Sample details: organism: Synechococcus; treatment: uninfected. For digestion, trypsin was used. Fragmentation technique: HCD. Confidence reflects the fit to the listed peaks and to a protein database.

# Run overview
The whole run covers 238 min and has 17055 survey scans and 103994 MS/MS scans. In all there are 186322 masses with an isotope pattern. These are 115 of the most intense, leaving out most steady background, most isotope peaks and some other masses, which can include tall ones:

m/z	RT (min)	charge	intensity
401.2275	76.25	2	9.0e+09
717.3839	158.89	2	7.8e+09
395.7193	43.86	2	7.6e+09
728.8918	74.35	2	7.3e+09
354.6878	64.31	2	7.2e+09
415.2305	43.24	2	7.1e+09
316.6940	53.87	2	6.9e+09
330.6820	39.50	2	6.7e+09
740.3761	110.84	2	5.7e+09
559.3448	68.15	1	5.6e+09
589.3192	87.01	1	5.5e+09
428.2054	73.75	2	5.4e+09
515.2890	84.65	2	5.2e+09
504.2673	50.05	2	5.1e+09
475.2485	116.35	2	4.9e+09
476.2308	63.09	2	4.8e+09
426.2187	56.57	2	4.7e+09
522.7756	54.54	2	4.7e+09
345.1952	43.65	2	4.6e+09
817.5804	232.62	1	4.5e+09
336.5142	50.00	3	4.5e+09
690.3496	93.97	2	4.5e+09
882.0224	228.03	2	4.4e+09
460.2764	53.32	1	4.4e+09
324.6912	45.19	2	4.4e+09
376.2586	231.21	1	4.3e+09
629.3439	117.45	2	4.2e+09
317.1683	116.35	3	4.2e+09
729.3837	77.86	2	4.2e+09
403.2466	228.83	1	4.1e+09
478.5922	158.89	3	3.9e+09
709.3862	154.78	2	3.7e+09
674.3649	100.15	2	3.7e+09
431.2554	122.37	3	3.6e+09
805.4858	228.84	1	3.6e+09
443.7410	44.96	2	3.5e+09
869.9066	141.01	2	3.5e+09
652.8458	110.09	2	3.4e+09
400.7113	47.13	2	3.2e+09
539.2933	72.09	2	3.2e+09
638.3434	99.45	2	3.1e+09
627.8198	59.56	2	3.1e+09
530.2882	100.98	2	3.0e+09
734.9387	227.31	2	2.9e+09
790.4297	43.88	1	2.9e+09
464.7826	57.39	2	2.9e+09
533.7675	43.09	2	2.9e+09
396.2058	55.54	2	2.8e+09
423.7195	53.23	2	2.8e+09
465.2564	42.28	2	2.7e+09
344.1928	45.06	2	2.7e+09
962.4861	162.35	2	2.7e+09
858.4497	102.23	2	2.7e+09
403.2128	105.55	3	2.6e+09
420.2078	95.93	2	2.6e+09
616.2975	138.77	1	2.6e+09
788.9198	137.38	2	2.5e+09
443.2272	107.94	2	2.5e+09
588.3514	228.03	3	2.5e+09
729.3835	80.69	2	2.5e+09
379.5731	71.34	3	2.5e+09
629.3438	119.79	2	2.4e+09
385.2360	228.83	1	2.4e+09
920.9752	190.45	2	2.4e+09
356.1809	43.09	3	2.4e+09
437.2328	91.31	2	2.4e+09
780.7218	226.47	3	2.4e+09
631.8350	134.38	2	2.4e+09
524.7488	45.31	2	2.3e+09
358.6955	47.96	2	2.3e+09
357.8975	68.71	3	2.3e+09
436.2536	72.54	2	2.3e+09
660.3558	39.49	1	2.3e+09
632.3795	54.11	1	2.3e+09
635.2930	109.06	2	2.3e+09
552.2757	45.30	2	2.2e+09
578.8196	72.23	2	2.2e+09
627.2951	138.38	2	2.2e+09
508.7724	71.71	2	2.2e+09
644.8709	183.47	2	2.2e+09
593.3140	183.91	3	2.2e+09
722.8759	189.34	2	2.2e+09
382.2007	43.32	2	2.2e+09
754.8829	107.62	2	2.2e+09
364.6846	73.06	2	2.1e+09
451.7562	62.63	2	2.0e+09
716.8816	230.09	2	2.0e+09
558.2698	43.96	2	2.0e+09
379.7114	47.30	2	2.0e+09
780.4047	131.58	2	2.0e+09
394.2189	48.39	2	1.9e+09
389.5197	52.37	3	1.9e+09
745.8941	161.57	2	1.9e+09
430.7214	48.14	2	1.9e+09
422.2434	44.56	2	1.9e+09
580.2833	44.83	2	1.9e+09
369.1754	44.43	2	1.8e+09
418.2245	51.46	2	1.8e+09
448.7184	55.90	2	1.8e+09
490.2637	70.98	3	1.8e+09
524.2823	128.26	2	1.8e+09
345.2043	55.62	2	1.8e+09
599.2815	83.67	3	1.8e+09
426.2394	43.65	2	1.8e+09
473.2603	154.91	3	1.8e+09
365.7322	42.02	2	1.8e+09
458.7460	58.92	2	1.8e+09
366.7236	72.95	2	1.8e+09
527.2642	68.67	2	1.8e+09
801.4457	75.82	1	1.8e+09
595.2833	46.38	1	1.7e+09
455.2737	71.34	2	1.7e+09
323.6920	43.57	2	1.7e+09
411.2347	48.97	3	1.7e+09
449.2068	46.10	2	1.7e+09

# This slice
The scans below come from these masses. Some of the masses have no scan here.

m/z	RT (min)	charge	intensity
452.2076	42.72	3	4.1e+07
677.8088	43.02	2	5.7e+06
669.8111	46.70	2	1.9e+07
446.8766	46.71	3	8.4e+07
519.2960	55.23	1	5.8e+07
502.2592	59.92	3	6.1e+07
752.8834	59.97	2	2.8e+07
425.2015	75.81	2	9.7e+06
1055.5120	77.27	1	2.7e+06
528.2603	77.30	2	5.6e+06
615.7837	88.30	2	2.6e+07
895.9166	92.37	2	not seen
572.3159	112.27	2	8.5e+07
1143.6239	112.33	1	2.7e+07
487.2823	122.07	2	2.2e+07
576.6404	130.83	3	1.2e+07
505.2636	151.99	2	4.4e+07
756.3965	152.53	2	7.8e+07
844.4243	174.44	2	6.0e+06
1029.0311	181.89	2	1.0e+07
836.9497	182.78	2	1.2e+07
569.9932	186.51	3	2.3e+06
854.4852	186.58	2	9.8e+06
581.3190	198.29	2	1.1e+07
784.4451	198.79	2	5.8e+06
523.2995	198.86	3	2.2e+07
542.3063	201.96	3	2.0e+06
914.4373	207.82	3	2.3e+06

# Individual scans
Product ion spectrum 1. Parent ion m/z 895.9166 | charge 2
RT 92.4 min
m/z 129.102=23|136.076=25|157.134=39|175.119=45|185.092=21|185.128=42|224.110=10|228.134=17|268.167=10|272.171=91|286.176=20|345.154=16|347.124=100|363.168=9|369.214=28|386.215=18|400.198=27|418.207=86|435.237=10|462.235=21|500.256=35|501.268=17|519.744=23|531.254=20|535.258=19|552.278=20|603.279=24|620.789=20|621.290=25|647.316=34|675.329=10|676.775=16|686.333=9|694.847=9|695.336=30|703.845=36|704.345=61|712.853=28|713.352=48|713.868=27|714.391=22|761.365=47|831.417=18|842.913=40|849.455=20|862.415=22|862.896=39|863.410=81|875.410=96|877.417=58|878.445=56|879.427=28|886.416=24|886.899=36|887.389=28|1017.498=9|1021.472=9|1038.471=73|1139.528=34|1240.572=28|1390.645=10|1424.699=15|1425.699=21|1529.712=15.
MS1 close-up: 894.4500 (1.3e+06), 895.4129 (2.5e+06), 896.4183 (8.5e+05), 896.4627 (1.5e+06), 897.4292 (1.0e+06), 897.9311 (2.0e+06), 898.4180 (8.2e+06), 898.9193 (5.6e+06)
Fragment assignments: nothing assigned
Ranked matches: none found

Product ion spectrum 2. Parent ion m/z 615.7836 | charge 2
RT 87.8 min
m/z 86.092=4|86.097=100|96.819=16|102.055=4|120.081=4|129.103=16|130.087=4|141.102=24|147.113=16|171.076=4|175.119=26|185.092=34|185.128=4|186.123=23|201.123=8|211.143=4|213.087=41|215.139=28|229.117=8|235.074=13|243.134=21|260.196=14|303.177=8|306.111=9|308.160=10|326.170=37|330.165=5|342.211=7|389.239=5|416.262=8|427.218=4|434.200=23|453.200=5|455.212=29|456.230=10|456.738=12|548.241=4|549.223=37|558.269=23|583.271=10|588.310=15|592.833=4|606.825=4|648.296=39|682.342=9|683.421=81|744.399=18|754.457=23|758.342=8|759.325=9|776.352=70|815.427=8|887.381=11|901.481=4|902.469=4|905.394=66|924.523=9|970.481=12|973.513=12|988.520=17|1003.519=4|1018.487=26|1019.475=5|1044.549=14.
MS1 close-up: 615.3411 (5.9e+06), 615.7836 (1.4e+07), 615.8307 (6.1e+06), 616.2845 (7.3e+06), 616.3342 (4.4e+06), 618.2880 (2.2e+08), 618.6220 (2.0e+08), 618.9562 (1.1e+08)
Fragment assignments: y(1) +R at 175.119 | y(4) +SGD at 434.200 | y(5) +D at 549.223 | y(6) +V at 648.296 | y(7) +Q at 776.352 | y(8) +E at 905.394 | y(8)++ at 453.200 | y(9) +L at 1018.487 | y(10)++ +P at 558.269 | b(2) +DP at 213.087 | b(3) +L at 326.170 | b(4) +E at 455.212 | b(5) +Q at 583.271 | b(6) +V at 682.342 | y(7)-H2O at 758.342 | y(7)-NH3 at 759.325 | y(8)-H2O at 887.381 | b(3)-H2O at 308.160 | a(2) at 185.092 | a(4) at 427.218 | internal-PL at 211.143 | internal-LE-CO at 215.139 | internal-LE at 243.134 | imm(L/I) at 86.097 | imm(E) at 102.055
Ranked matches:
- DPLEQVDSGDR: 99%

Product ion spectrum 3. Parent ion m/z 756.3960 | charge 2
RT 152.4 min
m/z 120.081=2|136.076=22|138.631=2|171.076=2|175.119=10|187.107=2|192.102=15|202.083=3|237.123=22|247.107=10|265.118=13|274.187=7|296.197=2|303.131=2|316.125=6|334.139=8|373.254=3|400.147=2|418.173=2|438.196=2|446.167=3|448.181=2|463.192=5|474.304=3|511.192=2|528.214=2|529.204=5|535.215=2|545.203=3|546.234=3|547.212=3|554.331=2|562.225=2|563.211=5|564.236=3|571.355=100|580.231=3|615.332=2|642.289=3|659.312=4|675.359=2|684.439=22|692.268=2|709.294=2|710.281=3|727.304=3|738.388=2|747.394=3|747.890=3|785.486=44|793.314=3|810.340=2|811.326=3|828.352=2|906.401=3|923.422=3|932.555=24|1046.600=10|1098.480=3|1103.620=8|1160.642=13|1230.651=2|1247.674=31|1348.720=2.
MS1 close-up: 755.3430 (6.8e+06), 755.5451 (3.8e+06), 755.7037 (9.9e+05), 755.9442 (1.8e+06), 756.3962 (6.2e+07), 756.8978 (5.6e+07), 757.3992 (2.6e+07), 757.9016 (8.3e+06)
Fragment assignments: y(1) +R at 175.119 | y(2) +V at 274.187 | y(3) +V at 373.254 | y(4) +T at 474.304 | y(5) +P at 571.355 | y(6) +I at 684.439 | y(7) +T at 785.486 | y(8) +F at 932.555 | y(9) +N at 1046.600 | y(10) +G at 1103.620 | y(11) +G at 1160.642 | y(12) +S at 1247.674 | y(13) +T at 1348.720 | b(2) +YT at 265.118 | b(6) at 580.231 | b(7) +F at 727.304 | b(8) +T at 828.352 | y(5)-NH3 at 554.331 | y(12)-NH3 at 1230.651 | y(12)-H2O++ at 615.332 | b(2)-H2O at 247.107 | b(3)-H2O at 334.139 | b(5)-H2O at 448.181 | b(6)-H2O at 562.225 | b(6)-NH3 at 563.211 | b(7)-H2O at 709.294 | b(7)-NH3 at 710.281 | b(8)-H2O at 810.340 | b(8)-NH3 at 811.326 | b(9)-H2O at 923.422 | a(2) at 237.123 | prec-H2O++ at 747.394 | internal-SGG at 202.083 | internal-TSGG at 303.131 | internal-SGGN at 316.125 | imm(F) at 120.081 | imm(Y) at 136.076 | prec-H2O++ 13C at 747.890
Ranked matches:
- YTSGGNFTIPTVVR: 99%

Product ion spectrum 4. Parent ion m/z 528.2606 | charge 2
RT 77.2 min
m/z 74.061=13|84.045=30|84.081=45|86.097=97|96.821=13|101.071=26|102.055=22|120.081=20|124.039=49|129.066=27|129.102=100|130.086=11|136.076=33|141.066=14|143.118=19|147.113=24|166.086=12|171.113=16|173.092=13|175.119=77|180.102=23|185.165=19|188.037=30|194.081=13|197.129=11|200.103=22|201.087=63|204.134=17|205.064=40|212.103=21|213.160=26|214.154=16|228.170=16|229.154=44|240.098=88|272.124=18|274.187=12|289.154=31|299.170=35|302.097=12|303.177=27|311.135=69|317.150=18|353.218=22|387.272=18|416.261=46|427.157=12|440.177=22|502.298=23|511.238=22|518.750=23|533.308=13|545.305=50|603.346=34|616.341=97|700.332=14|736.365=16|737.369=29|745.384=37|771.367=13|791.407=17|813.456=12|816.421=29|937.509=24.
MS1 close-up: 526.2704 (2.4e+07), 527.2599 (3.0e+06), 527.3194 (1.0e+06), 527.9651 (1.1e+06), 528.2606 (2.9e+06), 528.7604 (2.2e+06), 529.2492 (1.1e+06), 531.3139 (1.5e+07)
Fragment assignments: y(1) +R at 175.119 | y(2) +Q at 303.177 | y(3) +L at 416.261 | y(4) +E at 545.305 | y(5) +A at 616.341 | y(6) +E at 745.384 | y(7) +A at 816.421 | b(2) +[Gln->pyro-Glu]-QQ at 240.098 | b(3) +A at 311.135 | b(4) +E at 440.177 | a(1) at 84.045 | a(2) at 212.103 | internal-AEA at 272.124 | imm(L/I) at 86.097 | imm(Q) at 101.071 | imm(E) at 102.055
Ranked matches:
- [Gln->pyro-Glu]-QQAEAELQR: 99%

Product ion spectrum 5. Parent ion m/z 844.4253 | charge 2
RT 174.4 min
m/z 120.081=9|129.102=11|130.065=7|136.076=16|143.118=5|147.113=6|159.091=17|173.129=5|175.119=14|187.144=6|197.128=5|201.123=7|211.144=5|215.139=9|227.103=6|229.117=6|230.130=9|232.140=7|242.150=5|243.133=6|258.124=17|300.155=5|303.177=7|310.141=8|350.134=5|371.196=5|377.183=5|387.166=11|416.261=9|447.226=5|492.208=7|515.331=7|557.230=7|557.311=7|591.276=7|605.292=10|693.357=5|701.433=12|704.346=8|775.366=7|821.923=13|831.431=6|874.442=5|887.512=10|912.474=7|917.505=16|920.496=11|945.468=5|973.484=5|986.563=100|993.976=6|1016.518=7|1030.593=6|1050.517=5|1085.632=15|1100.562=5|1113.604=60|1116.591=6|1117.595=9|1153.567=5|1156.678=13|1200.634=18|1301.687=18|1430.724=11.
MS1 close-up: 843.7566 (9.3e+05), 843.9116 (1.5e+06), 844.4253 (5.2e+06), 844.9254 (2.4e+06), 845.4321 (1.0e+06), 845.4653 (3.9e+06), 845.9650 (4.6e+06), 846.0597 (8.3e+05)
Fragment assignments: y(1) +R at 175.119 | y(2) +Q at 303.177 | y(3) +I at 416.261 | y(4) +V at 515.331 | y(6) +SV at 701.433 | y(7) +W at 887.512 | y(9) +PE at 1113.604 | y(9)++ at 557.311 | y(10) +S at 1200.634 | y(11) +T at 1301.687 | y(12) +E at 1430.724 | b(2) +WA at 258.124 | b(3) +E at 387.166 | b(5)-H2O at 557.230 | a(2) at 230.130 | imm(W) at 159.091
Ranked matches:
- WAETSPEWSVVIQR: 99%

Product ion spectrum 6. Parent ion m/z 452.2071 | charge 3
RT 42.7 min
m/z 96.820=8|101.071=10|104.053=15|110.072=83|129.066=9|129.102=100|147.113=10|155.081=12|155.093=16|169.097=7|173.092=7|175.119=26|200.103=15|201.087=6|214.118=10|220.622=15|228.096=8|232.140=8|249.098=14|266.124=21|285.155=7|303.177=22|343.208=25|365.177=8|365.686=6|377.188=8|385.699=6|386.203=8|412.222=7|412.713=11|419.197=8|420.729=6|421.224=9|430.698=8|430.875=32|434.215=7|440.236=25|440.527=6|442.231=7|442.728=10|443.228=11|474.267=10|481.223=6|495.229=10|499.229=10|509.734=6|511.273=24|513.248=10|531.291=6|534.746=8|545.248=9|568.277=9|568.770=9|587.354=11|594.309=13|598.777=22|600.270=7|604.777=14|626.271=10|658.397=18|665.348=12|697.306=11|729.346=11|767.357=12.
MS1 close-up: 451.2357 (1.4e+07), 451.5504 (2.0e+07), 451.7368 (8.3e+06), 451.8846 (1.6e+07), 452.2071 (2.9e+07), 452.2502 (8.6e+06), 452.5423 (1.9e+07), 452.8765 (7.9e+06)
Fragment assignments: y(1) +R at 175.119 | y(2) +G at 232.140 | y(3) +A at 303.177 | y(4) +H at 440.236 | y(4)++ at 220.622 | y(5) +A at 511.273 | y(7) +AM[Oxidation] at 729.346 | y(7)++ at 365.177 | y(8)++ +M at 430.698 | y(9)++ +T at 481.223 | y(10)++ +G at 509.734 | y(11)++ +A at 545.248 | b(2) +HQ at 266.124 | b(5) +AGT at 495.229 | b(6) +M at 626.271 | b(7) +A at 697.306 | y(6)-CH4SO at 594.309 | y(7)-CH4SO at 665.348 | y(11)-CH4SO++ at 513.248 | y(12)-H2O++ at 600.270 | b(2)-NH3 at 249.098 | prec-CH4SO+++ at 430.875 | imm(Q) at 101.071 | imm(M) at 104.053 | imm(H) at 110.072
Ranked matches:
- HQAGTMAM[Oxidation]AHAGR: 99%

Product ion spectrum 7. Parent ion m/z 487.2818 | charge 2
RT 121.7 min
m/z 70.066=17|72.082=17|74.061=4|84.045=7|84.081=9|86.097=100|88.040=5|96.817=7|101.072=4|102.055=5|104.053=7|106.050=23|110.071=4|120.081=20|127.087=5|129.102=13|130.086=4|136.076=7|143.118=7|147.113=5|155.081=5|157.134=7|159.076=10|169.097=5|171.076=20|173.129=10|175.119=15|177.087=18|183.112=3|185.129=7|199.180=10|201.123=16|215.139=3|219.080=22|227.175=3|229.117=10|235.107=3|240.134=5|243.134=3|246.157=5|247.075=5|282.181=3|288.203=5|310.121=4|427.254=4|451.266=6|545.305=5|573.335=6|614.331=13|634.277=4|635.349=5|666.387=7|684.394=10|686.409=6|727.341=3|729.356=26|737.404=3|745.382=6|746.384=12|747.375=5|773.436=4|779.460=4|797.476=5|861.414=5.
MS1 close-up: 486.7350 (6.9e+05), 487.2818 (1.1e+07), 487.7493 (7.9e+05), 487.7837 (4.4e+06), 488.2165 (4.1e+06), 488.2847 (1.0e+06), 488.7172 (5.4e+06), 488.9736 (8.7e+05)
Fragment assignments: y(1) +S at 106.050 | y(2) +A at 177.087 | b(6) at 684.394 | b(7) +L at 797.476 | y(1)-H2O at 88.040 | y(2)-H2O at 159.076 | b(2)-H2O at 240.134 | b(6)-H2O at 666.387 | b(7)-H2O at 779.460 | a(1) at 102.055 | internal-LEIA at 427.254 | imm(E-H2O) at 84.045 | imm(K-NH3) at 84.081 | imm(L/I) at 86.097
Ranked matches:
- EKLEIALAS: 90%

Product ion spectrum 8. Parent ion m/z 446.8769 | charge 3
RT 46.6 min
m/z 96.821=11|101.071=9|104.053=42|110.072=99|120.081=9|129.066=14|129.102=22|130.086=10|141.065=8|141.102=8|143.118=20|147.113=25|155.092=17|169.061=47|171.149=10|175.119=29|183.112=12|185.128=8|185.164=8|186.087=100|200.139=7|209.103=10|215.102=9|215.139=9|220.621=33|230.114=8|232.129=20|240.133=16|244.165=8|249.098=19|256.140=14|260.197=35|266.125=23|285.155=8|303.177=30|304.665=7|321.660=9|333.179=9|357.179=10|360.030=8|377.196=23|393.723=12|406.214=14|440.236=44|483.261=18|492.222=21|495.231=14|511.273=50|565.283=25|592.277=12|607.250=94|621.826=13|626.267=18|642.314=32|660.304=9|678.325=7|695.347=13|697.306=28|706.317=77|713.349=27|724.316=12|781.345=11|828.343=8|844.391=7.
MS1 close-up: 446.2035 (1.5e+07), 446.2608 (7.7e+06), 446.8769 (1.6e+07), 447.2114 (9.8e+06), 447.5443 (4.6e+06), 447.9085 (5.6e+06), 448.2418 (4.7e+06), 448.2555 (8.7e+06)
Compared with scan 6, this peptide measures about 15.99 Da lighter. Recurring here: that scan's b(5), b(6), b(7), y(1), y(3), y(4), y(4)++ and y(5). Shifted by that mass, divided by the ion's charge: scan 6's y(7) to 713.349, y(7)++ to 357.179.
Fragment assignments: y(1) +R at 175.119 | y(3) +AG at 303.177 | y(4) +H at 440.236 | y(4)++ at 220.621 | y(5) +A at 511.273 | y(5)++ at 256.140 | y(6) +M at 642.314 | y(6)++ at 321.660 | y(7) +A at 713.349 | y(7)++ at 357.179 | y(8) +M at 844.391 | b(2) +HQ at 266.125 | b(5) +AGT at 495.231 | b(6) +M at 626.267 | b(7) +A at 697.306 | b(8) +M at 828.343 | y(12)-H2O++ at 592.277 | b(2)-NH3 at 249.098 | internal-AGT at 230.114 | imm(Q) at 101.071 | imm(M) at 104.053 | imm(H) at 110.072
Ranked matches:
- HQAGTMAMAHAGR: 99%

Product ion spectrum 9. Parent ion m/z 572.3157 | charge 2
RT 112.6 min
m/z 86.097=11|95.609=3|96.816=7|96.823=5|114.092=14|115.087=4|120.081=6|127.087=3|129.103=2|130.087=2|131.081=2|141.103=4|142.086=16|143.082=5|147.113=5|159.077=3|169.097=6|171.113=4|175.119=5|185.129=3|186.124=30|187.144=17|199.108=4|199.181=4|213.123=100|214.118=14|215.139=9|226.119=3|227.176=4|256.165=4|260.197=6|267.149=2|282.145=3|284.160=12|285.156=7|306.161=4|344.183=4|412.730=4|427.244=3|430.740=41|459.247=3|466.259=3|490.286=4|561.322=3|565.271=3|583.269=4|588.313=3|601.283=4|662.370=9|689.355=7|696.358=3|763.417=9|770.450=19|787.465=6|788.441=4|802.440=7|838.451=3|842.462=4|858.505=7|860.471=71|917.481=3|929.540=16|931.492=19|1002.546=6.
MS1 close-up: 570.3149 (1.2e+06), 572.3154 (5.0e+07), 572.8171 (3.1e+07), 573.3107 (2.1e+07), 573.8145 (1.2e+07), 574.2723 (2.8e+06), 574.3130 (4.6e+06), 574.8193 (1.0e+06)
Fragment assignments: y(1) +K at 147.113 | y(2) +L at 260.197 | y(4) +TE at 490.286 | y(5) +A at 561.322 | y(6) +T at 662.370 | y(7) +T at 763.417 | y(8) +P at 860.471 | y(8)++ at 430.740 | y(9)++ +A at 466.259 | y(10) +A at 1002.546 | b(1) +[Acetyl]-V at 142.086 | b(2) +A at 213.123 | b(3) +A at 284.160 | y(1)-H2O at 129.103 | y(1)-NH3 at 130.087 | y(8)-H2O at 842.462 | a(1) at 114.092 | a(2) at 185.129 | a(3) at 256.165 | internal-AA-CO at 115.087 | internal-AP-CO at 141.103 | internal-AA at 143.082 | internal-AP at 169.097 | internal-PT-CO at 171.113 | internal-PT at 199.108 | internal-TEL at 344.183 | internal-PTTATE at 601.283 | imm(L/I) at 86.097
Ranked matches:
- [Acetyl]-VAAPTTATELK: 99%

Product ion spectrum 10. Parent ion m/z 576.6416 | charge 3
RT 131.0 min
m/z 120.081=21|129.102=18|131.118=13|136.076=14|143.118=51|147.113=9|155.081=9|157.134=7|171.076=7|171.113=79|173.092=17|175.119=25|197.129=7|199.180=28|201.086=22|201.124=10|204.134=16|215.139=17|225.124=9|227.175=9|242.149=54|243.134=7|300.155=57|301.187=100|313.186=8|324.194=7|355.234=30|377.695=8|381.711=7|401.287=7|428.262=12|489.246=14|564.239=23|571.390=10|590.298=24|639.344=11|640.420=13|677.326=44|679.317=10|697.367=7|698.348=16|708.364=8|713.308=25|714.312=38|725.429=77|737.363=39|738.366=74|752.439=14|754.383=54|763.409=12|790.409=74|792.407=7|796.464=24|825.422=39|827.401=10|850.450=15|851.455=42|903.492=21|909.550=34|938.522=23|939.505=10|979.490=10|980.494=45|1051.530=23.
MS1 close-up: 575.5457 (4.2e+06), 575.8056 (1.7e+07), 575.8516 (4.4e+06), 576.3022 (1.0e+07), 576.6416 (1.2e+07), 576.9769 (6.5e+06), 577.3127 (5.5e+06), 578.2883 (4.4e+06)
Fragment assignments: y(1) +K at 147.113 | y(6) at 697.367 | y(7) +G at 754.383 | y(7)++ at 377.695 | y(8) +A at 825.422 | b(4) at 564.239 | b(5) +I at 677.326 | b(6) +L at 790.409 | b(7) +L at 903.492 | y(1)-H2O at 129.102 | y(7)-NH3 at 737.363 | internal-LAG at 242.149 | internal-LLAG at 355.234 | imm(Y) at 136.076
Ranked matches:
- ERYDILLAGGQDHLK: 99%

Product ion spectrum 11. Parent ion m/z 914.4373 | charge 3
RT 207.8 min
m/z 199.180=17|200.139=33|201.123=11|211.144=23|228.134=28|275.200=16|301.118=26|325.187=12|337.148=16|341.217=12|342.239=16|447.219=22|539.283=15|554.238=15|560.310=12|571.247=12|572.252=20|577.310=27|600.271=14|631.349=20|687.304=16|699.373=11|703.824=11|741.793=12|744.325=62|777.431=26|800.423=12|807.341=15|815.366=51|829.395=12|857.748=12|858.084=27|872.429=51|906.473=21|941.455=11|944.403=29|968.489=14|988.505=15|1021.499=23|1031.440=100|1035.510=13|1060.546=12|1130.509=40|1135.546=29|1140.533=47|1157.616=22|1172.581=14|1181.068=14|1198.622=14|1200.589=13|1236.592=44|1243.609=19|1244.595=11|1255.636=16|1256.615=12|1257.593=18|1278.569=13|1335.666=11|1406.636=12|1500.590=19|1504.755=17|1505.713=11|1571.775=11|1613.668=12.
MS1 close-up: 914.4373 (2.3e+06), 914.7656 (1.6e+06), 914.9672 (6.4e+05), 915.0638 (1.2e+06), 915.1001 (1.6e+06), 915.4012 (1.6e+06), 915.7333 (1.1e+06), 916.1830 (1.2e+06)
Fragment assignments: y(5) at 577.310 | y(7) +SI at 777.431 | y(8) +E at 906.473 | y(9) +D at 1021.499 | y(10) +N at 1135.546 | y(11) +T at 1236.592 | y(12) +V at 1335.666 | y(22)++ at 1257.593 | b(2) +NL at 228.134 | b(7) at 807.341 | b(11) at 1278.569 | b(12) +Q at 1406.636 | b(12)++ at 703.824 | b(13) +V at 1505.713 | a(2) at 200.139
Ranked matches:
- NLDMSM[Oxidation]VDKVEQVTNDESIAM[Oxidation]ALR: 45%
- NLDM[Oxidation]SMVDKVEQVTNDESIAM[Oxidation]ALR: 40%
Positional isomers that this scan does not fully resolve.

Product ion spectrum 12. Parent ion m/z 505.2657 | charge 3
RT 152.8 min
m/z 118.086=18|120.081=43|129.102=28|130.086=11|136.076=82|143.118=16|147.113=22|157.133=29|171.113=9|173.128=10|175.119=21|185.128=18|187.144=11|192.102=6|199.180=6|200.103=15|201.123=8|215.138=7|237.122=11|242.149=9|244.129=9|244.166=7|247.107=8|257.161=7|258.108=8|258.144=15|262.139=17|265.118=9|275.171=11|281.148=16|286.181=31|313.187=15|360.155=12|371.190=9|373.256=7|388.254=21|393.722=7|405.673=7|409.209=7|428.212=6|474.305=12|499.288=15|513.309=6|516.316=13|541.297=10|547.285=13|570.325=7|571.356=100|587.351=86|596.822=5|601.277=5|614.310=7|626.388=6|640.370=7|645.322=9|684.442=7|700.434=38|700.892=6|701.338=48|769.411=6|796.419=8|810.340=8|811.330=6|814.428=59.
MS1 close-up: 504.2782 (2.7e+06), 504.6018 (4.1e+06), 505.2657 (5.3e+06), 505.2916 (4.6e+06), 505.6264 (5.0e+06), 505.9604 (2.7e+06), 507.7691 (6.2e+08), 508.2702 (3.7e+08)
Fragment assignments: y(1) +R at 175.119 | y(3) +VV at 373.256 | y(4) +T at 474.305 | y(5) +P at 571.356 | y(5)++ at 286.181 | y(6) +I at 684.442 | b(2) +YT at 265.118 | y(2)-NH3 at 257.161 | b(2)-H2O at 247.107 | b(8)-H2O at 810.340 | b(8)-NH3 at 811.330 | a(2) at 237.122 | imm(F) at 120.081 | imm(Y) at 136.076
Ranked matches:
- YTSGGNFTIPTVVR via the M+2 peak: 75%
- YTSGGN[Deamidated]FTIPTVVR via the M+1 peak: 10%
A deamidated peptide is hard to tell from a heavier isotope of the unmodified one.

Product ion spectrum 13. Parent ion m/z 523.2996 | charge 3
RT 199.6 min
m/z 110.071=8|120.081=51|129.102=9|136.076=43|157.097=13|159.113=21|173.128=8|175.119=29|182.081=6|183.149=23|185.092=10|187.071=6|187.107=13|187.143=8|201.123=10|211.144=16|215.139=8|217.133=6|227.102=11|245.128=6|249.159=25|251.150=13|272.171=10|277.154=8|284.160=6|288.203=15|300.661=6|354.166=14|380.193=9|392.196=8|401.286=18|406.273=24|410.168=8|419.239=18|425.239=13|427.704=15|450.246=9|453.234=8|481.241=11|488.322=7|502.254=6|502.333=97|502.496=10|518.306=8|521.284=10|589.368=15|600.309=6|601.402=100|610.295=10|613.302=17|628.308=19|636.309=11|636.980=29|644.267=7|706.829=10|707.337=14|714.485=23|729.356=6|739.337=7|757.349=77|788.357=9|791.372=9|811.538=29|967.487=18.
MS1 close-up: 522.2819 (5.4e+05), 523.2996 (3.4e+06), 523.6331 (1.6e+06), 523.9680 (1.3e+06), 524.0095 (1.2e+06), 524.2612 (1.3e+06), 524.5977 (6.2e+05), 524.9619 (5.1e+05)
Fragment assignments: y(1) +R at 175.119 | y(2) +L at 288.203 | y(3) +L at 401.286 | y(4) +T at 502.333 | y(5) +V at 601.402 | y(6) +L at 714.485 | y(7) +P at 811.538 | y(7)++ at 406.273 | b(2) +IH at 251.150 | b(3) +E at 380.193 | b(4) +T at 481.241 | b(5) +F at 628.308 | b(6) +E at 757.349 | b(7)++ +P at 427.704 | b(8) +L at 967.487 | b(5)-H2O at 610.295 | b(6)-H2O at 739.337 | a(5) at 600.309 | a(6) at 729.356 | internal-VT-CO at 173.128 | internal-PL-CO at 183.149 | internal-TL-CO at 187.143 | internal-VT at 201.123 | internal-PL at 211.144 | internal-TL at 215.139 | internal-EP at 227.102 | imm(H) at 110.071 | imm(F) at 120.081
Ranked matches:
- IHETFEPLVTLLR: 99%

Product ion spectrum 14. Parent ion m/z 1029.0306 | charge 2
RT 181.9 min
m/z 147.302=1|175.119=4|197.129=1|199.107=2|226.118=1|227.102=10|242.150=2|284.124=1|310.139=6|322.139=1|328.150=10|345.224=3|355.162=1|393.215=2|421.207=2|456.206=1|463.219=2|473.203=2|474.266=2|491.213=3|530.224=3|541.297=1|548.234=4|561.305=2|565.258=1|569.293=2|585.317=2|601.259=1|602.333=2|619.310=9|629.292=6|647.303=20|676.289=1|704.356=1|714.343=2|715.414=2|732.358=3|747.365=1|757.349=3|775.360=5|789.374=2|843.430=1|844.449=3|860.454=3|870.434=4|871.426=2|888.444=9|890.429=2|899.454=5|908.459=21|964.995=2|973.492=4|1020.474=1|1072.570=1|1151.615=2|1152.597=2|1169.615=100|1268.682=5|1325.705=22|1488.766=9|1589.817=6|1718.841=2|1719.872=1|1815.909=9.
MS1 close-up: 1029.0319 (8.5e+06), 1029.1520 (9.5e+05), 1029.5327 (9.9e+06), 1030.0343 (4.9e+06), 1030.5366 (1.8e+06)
Fragment assignments: y(1) +R at 175.119 | y(3) +GI at 345.224 | y(4) +E at 474.266 | y(6) +IQ at 715.414 | y(7) +E at 844.449 | y(8) +E at 973.492 | y(9) +V at 1072.570 | y(10) +P at 1169.615 | y(10)++ at 585.317 | y(11) +V at 1268.682 | y(12) +G at 1325.705 | y(13) +Y at 1488.766 | y(14) +T at 1589.817 | y(15) +E at 1718.841 | y(16) +P at 1815.909 | y(16)++ at 908.459 | y(17)++ +I at 964.995 | b(3) +GAI at 242.150 | b(6) +PET at 569.293 | b(7) +Y at 732.358 | b(8) +G at 789.374 | b(9) +V at 888.444 | y(10)-H2O at 1151.615 | y(10)-NH3 at 1152.597 | y(16)-H2O++ at 899.454 | b(7)-H2O at 714.343 | b(9)-H2O at 870.434 | a(6) at 541.297 | a(7) at 704.356 | a(9) at 860.454 | internal-VP at 197.129 | internal-PE-CO at 199.107 | internal-PE at 227.102 | internal-PET-H2O at 310.139 | internal-TYG at 322.139 | internal-PET at 328.150 | internal-TYGV at 421.207 | internal-PETY at 491.213 | internal-PETYG at 548.234 | internal-PETYGV at 647.303
Ranked matches:
- GAIPETYGVPVEEIQEGIR: 99%

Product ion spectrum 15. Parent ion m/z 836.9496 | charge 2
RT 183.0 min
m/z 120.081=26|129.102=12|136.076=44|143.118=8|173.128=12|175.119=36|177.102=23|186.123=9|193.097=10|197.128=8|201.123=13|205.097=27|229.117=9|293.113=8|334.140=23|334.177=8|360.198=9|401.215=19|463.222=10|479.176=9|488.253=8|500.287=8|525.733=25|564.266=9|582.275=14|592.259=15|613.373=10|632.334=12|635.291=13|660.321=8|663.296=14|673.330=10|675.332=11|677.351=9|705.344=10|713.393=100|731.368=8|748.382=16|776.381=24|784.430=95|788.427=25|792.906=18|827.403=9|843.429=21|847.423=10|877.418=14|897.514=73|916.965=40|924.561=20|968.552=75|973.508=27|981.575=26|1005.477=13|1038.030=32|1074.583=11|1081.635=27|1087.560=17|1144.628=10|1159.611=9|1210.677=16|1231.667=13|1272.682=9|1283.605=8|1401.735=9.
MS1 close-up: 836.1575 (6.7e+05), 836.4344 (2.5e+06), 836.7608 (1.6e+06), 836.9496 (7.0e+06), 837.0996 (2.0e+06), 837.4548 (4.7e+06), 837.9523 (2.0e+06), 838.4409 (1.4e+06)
Fragment assignments: y(1) +R at 175.119 | y(6) at 713.393 | y(7) +A at 784.430 | y(8) +L at 897.514 | y(9) +A at 968.552 | y(10) +L at 1081.635 | y(11) +E at 1210.677 | b(3) +LGY at 334.177 | b(4) +E at 463.222 | b(5) +E at 592.259 | b(6) +L at 705.344 | b(7) +A at 776.381 | a(2) at 143.118 | a(5) at 564.266 | a(6) at 677.351 | a(7) at 748.382 | internal-YE at 293.113 | internal-GYEE at 479.176 | imm(Y) at 136.076
Ranked matches:
- LGYEELALAPEQALR: 99%

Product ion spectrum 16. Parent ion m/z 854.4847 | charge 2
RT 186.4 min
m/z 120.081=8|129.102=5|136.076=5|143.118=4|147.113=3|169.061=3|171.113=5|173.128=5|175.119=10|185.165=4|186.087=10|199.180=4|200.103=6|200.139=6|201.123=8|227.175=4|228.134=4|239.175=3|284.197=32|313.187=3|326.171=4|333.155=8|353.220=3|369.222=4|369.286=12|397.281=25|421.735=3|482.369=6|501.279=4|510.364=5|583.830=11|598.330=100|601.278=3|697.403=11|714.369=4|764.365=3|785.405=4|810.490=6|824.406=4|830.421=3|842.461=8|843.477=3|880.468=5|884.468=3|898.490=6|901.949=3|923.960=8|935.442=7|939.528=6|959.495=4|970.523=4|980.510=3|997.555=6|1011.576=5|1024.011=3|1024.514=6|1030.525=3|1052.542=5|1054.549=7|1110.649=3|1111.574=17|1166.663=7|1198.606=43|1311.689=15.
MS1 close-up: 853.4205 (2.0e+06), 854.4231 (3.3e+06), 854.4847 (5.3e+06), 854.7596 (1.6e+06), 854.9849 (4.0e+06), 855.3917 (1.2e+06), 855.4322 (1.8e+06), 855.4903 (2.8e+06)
Fragment assignments: y(1) +R at 175.119 | y(5) at 501.279 | y(6) +P at 598.330 | y(7) +V at 697.403 | y(8) +L at 810.490 | y(9) +E at 939.528 | y(10) +D at 1054.549 | y(11) +G at 1111.574 | y(12) +S at 1198.606 | y(13) +I at 1311.689 | b(2) +IG at 171.113 | b(3) +L at 284.197 | b(4) +L at 397.281 | b(5) +I at 510.364 | b(9) at 898.490 | b(10) +L at 1011.576 | b(11) +V at 1110.649 | b(9)-H2O at 880.468 | a(2) at 143.118 | a(4) at 369.286 | a(5) at 482.369 | internal-IS-CO at 173.128 | internal-LL-CO at 199.180 | internal-IS at 201.123 | internal-LL at 227.175
Ranked matches:
- IGLLISGDELVPPGTAR: 99%

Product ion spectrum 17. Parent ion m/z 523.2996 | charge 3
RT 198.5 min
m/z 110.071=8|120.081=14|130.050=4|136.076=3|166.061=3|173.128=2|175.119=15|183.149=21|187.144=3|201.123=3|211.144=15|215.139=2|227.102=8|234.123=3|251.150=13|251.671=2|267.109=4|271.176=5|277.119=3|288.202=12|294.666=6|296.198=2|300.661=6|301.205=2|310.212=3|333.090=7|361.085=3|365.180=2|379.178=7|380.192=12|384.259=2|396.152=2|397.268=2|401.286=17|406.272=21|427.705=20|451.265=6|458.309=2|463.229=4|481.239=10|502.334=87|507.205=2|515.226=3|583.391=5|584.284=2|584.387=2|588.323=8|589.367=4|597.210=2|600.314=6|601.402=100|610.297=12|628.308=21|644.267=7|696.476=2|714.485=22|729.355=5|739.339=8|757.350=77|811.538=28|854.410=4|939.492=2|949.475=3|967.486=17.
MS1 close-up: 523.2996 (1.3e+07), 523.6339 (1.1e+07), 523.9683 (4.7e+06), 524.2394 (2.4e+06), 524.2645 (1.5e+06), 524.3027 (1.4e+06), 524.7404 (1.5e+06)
The same precursor as scan 13. Shared peaks include that scan's y(1), y(2), y(3), y(4), y(5), y(6), y(7) and y(7)++.
Fragment assignments: y(1) +R at 175.119 | y(2) +L at 288.202 | y(3) +L at 401.286 | y(4) +T at 502.334 | y(4)++ at 251.671 | y(5) +V at 601.402 | y(5)++ at 301.205 | y(6) +L at 714.485 | y(7) +P at 811.538 | y(7)++ at 406.272 | b(2) +IH at 251.150 | b(3) +E at 380.192 | b(4) +T at 481.239 | b(5) +F at 628.308 | b(6) +E at 757.350 | b(6)++ at 379.178 | b(7) +P at 854.410 | b(7)++ at 427.705 | b(8) +L at 967.486 | y(2)-NH3 at 271.176 | y(3)-NH3 at 384.259 | y(5)-H2O at 583.391 | y(6)-H2O at 696.476 | y(7)-H2O++ at 397.268 | b(4)-H2O at 463.229 | b(5)-H2O at 610.297 | b(6)-H2O at 739.339 | b(8)-H2O at 949.475 | a(5) at 600.314 | a(6) at 729.355 | a(8) at 939.492 | internal-VT-CO at 173.128 | internal-PL-CO at 183.149 | internal-TL-CO at 187.144 | internal-VT at 201.123 | internal-PL at 211.144 | internal-TL at 215.139 | internal-EP at 227.102 | internal-HE at 267.109 | internal-FE at 277.119 | internal-PLV at 310.212 | internal-ETFE at 507.205 | internal-HETF at 515.226 | imm(H) at 110.071 | imm(F) at 120.081
Ranked matches:
- IHETFEPLVTLLR: 99%

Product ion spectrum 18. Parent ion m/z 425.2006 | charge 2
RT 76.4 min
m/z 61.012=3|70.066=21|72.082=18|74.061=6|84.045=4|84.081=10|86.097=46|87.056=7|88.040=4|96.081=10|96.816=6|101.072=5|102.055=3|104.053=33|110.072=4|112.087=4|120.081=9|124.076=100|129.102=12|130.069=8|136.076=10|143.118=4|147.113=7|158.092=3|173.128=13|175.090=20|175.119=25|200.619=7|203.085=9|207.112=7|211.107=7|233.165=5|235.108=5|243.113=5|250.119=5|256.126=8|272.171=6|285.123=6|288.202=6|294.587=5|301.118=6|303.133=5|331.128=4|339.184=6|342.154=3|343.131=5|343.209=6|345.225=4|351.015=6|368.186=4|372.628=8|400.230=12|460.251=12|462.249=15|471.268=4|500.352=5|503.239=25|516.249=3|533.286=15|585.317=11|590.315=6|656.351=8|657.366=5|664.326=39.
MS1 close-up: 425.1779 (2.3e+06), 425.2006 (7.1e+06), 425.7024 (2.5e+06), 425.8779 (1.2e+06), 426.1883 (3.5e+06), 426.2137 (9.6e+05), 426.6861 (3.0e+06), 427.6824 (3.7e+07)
Fragment assignments: nothing assigned
Ranked matches: unassigned

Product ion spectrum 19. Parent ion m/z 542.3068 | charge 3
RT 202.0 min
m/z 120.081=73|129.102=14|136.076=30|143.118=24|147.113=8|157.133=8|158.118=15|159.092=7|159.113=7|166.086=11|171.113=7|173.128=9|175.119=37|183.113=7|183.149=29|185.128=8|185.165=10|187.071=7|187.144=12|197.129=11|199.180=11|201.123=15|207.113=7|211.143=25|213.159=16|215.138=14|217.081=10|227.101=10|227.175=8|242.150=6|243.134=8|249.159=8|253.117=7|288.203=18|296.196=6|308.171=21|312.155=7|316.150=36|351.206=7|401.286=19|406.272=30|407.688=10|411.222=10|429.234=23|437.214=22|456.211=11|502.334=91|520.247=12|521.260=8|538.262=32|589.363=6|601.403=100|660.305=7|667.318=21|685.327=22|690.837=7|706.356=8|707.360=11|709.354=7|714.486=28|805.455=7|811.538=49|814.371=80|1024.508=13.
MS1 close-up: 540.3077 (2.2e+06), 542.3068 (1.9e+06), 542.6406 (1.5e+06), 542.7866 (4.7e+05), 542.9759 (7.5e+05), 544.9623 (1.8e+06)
Compared with scan 13, the neutral mass is about 57.02 Da heavier. Shared peaks include scan 13's y(1), y(2), y(3), y(4), y(5), y(6), y(7) and y(7)++. Shifted by that mass: scan 13's b(2) to 308.171, b(3) to 437.214, b(4) to 538.262, b(5) to 685.327, b(6) to 814.371.
Fragment assignments: y(1) +R at 175.119 | y(2) +L at 288.203 | y(3) +L at 401.286 | y(4) +T at 502.334 | y(5) +V at 601.403 | y(6) +L at 714.486 | y(7) +P at 811.538 | y(7)++ at 406.272 | b(1) +[Carbamidomethyl]-I at 171.113 | b(2) +H at 308.171 | b(3) +E at 437.214 | b(4) +T at 538.262 | b(5) +F at 685.327 | b(6) +E at 814.371 | b(6)++ at 407.688 | b(7)++ +P at 456.211 | b(8) +L at 1024.508 | b(4)-H2O at 520.247 | b(5)-H2O at 667.318 | a(1) at 143.118 | internal-VT-CO at 173.128 | internal-VT-H2O at 183.113 | internal-PL-CO at 183.149 | internal-LV-CO at 185.165 | internal-TL-CO at 187.144 | internal-TL-H2O at 197.129 | internal-LL-CO at 199.180 | internal-VT at 201.123 | internal-PL at 211.143 | internal-LV at 213.159 | internal-TL at 215.138 | internal-EP at 227.101 | internal-LL at 227.175 | imm(F) at 120.081
Ranked matches:
- [Carbamidomethyl]-IHETFEPLVTLLR: 80%
- IH[Carbamidomethyl]ETFEPLVTLLR: 10%
Positional isomers that this scan does not fully resolve.

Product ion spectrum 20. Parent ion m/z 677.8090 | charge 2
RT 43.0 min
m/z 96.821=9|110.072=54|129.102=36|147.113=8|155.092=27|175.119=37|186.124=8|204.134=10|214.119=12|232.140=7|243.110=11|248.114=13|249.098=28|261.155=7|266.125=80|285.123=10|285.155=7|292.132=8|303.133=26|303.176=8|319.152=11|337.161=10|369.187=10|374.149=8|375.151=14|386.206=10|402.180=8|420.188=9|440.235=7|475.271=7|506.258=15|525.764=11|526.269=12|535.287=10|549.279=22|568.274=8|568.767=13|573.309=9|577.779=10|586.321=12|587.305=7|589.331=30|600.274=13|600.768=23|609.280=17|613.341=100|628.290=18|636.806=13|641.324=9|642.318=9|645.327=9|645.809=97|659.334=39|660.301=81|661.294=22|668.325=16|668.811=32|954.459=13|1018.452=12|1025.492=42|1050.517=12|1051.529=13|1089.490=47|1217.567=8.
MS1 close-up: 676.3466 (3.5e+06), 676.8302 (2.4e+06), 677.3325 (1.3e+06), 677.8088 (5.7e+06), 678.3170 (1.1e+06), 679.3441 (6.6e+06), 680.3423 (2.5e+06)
Same neutral mass as scan 6, at another charge and at about the same time. A modification may sit on another residue here, which would move the fragments between the two sites. Shared peaks include scan 6's b(2), y(1), y(2), y(3) and y(4).
Fragment assignments: y(1) +R at 175.119 | y(2) +G at 232.140 | y(3) +A at 303.176 | y(4) +H at 440.235 | y(6) +MA at 642.318 | y(10) at 1018.452 | y(11) +A at 1089.490 | y(12)++ +Q at 609.280 | b(2) +HQ at 266.125 | b(3) +A at 337.161 | y(10)-CH4SO at 954.459 | y(11)-CH4SO at 1025.492 | y(12)-H2O++ at 600.274 | y(12)-NH3++ at 600.768 | b(2)-H2O at 248.114 | b(2)-NH3 at 249.098 | b(3)-H2O at 319.152 | prec-CH4SO++ at 645.809 | prec-H2O++ at 668.811 | imm(H) at 110.072
Ranked matches:
- HQAGTM[Oxidation]AMAHAGR: 90%
- HQAGTMAM[Oxidation]AHAGR: 5%
Positional isomers that this scan does not fully resolve.

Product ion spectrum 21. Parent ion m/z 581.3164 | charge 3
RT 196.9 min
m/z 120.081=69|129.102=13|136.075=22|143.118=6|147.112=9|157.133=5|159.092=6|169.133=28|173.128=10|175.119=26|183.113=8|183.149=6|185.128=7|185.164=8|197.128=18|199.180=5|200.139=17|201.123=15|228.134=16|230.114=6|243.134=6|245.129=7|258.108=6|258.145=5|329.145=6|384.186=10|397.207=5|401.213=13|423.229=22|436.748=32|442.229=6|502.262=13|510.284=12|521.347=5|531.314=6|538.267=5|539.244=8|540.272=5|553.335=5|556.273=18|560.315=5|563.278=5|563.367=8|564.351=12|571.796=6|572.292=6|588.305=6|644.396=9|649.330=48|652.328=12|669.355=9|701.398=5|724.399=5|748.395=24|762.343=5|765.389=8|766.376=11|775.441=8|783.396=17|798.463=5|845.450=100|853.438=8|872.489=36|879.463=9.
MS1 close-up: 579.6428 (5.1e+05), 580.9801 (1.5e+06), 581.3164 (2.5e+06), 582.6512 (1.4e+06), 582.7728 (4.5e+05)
Fragment assignments: y(1) +R at 175.119 | y(3) +PE at 401.213 | y(4) +T at 502.262 | y(5) +F at 649.330 | y(6) +V at 748.395 | y(7) +P at 845.450 | y(7)++ at 423.229 | b(2) +QE at 258.108 | b(3) +A at 329.145 | b(4) +L at 442.229 | b(5) +N at 556.273 | b(6) +L at 669.355 | b(7) +N at 783.396 | y(3)-NH3 at 384.186 | b(5)-H2O at 538.267 | b(5)-NH3 at 539.244 | b(6)-NH3 at 652.328 | b(7)-H2O at 765.389 | b(7)-NH3 at 766.376 | b(8)-NH3 at 879.463 | a(2) at 230.114 | internal-AL-CO at 157.133 | internal-PV-CO at 169.133 | internal-AL at 185.128 | internal-PV at 197.128 | internal-LN-CO at 200.139 | internal-LN at 228.134 | imm(F) at 120.081
Ranked matches:
- QEALNLNLPVFTPER via the M+1 peak: 99%

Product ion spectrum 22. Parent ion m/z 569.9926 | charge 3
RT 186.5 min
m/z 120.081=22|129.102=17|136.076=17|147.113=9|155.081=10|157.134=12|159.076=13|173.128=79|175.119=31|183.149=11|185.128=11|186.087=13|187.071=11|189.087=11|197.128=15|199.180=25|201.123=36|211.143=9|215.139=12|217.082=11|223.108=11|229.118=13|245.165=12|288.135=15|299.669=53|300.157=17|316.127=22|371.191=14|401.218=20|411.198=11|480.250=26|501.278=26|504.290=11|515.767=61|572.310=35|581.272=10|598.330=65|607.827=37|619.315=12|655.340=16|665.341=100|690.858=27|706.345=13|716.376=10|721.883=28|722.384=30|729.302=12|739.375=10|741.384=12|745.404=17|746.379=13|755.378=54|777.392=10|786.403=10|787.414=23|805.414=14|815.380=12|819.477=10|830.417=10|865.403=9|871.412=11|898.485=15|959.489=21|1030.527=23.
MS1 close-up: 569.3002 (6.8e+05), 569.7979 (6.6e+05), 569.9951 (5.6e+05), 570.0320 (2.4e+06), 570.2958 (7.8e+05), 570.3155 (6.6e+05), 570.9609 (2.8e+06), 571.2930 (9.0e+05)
The same neutral mass as scan 16, in a different charge state and at about the same time. The peaks in common include that scan's b(9), y(1), y(5) and y(6).
Fragment assignments: y(1) +R at 175.119 | y(5) at 501.278 | y(6) +P at 598.330 | y(6)++ at 299.669 | b(9) at 898.485
Ranked matches:
- IGLLISGDELVPPGTAR: 90%

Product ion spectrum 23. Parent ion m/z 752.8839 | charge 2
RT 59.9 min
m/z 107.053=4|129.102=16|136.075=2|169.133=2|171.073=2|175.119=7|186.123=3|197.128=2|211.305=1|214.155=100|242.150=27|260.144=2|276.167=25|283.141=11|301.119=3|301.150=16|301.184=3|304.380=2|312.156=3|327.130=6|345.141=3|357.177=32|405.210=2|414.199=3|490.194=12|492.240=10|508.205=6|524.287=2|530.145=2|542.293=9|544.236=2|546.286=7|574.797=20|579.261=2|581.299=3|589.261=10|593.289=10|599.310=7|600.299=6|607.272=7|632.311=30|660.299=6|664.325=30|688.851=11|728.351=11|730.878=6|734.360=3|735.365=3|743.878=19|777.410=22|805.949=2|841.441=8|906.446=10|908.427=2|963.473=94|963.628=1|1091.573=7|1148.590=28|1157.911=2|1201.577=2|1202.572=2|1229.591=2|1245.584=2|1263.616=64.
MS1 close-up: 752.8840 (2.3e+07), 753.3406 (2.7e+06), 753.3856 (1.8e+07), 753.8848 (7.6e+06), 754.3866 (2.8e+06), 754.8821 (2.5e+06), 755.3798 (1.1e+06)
Fragment assignments: y(1) +R at 175.119 | y(2) +T at 276.167 | y(3) +E at 405.210 | y(4) +S at 492.240 | y(5) +T at 593.289 | y(6) +A at 664.325 | y(7) +I at 777.410 | y(8) +E at 906.446 | y(9) +G at 963.473 | y(10) +K at 1091.573 | y(10)++ at 546.286 | y(11) +G at 1148.590 | y(11)++ at 574.797 | y(12) +D at 1263.616 | y(12)++ at 632.311 | y(13)++ +I at 688.851 | b(2) +[Carbamidomethyl]-AI at 242.150 | b(3) +D at 357.177 | b(4) +G at 414.199 | b(5) +K at 542.293 | b(6) +G at 599.310 | b(7) +E at 728.351 | b(8) +I at 841.441 | b(12) at 1229.591 | b(5)-H2O at 524.287 | b(6)-H2O at 581.299 | a(2) at 214.155 | prec-H2O++ at 743.878 | internal-GK at 186.123 | internal-DGK at 301.150
Ranked matches:
- [Carbamidomethyl]-AIDGKGEIATSETR: 85%

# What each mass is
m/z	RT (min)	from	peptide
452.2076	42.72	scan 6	HQAGTMAM[Oxidation]AHAGR
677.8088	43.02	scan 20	HQAGTM[Oxidation]AMAHAGR (site uncertain)
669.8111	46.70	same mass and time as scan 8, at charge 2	HQAGTMAMAHAGR
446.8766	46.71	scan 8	HQAGTMAMAHAGR
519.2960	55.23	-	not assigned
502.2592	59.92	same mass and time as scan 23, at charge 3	[Carbamidomethyl]-AIDGKGEIATSETR
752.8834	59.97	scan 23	[Carbamidomethyl]-AIDGKGEIATSETR
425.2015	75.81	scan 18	not assigned
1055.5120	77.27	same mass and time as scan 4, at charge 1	[Gln->pyro-Glu]-QQAEAELQR
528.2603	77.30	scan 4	[Gln->pyro-Glu]-QQAEAELQR
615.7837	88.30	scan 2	DPLEQVDSGDR
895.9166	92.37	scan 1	not assigned
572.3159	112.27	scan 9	[Acetyl]-VAAPTTATELK
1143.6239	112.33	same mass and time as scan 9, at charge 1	[Acetyl]-VAAPTTATELK
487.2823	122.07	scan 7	EKLEIALAS
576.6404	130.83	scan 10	ERYDILLAGGQDHLK
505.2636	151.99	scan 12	YTSGGNFTIPTVVR via the M+2 peak (uncertain)
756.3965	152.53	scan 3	YTSGGNFTIPTVVR
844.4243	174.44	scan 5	WAETSPEWSVVIQR
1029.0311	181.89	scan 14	GAIPETYGVPVEEIQEGIR
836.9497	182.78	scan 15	LGYEELALAPEQALR
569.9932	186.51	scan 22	IGLLISGDELVPPGTAR
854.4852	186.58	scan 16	IGLLISGDELVPPGTAR
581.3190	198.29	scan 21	QEALNLNLPVFTPER via the M+1 peak
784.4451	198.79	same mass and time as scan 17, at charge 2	IHETFEPLVTLLR
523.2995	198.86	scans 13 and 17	IHETFEPLVTLLR
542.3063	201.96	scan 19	[Carbamidomethyl]-IHETFEPLVTLLR (site uncertain)
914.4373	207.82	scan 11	NLDMSM[Oxidation]VDKVEQVTNDESIAM[Oxidation]ALR (site uncertain)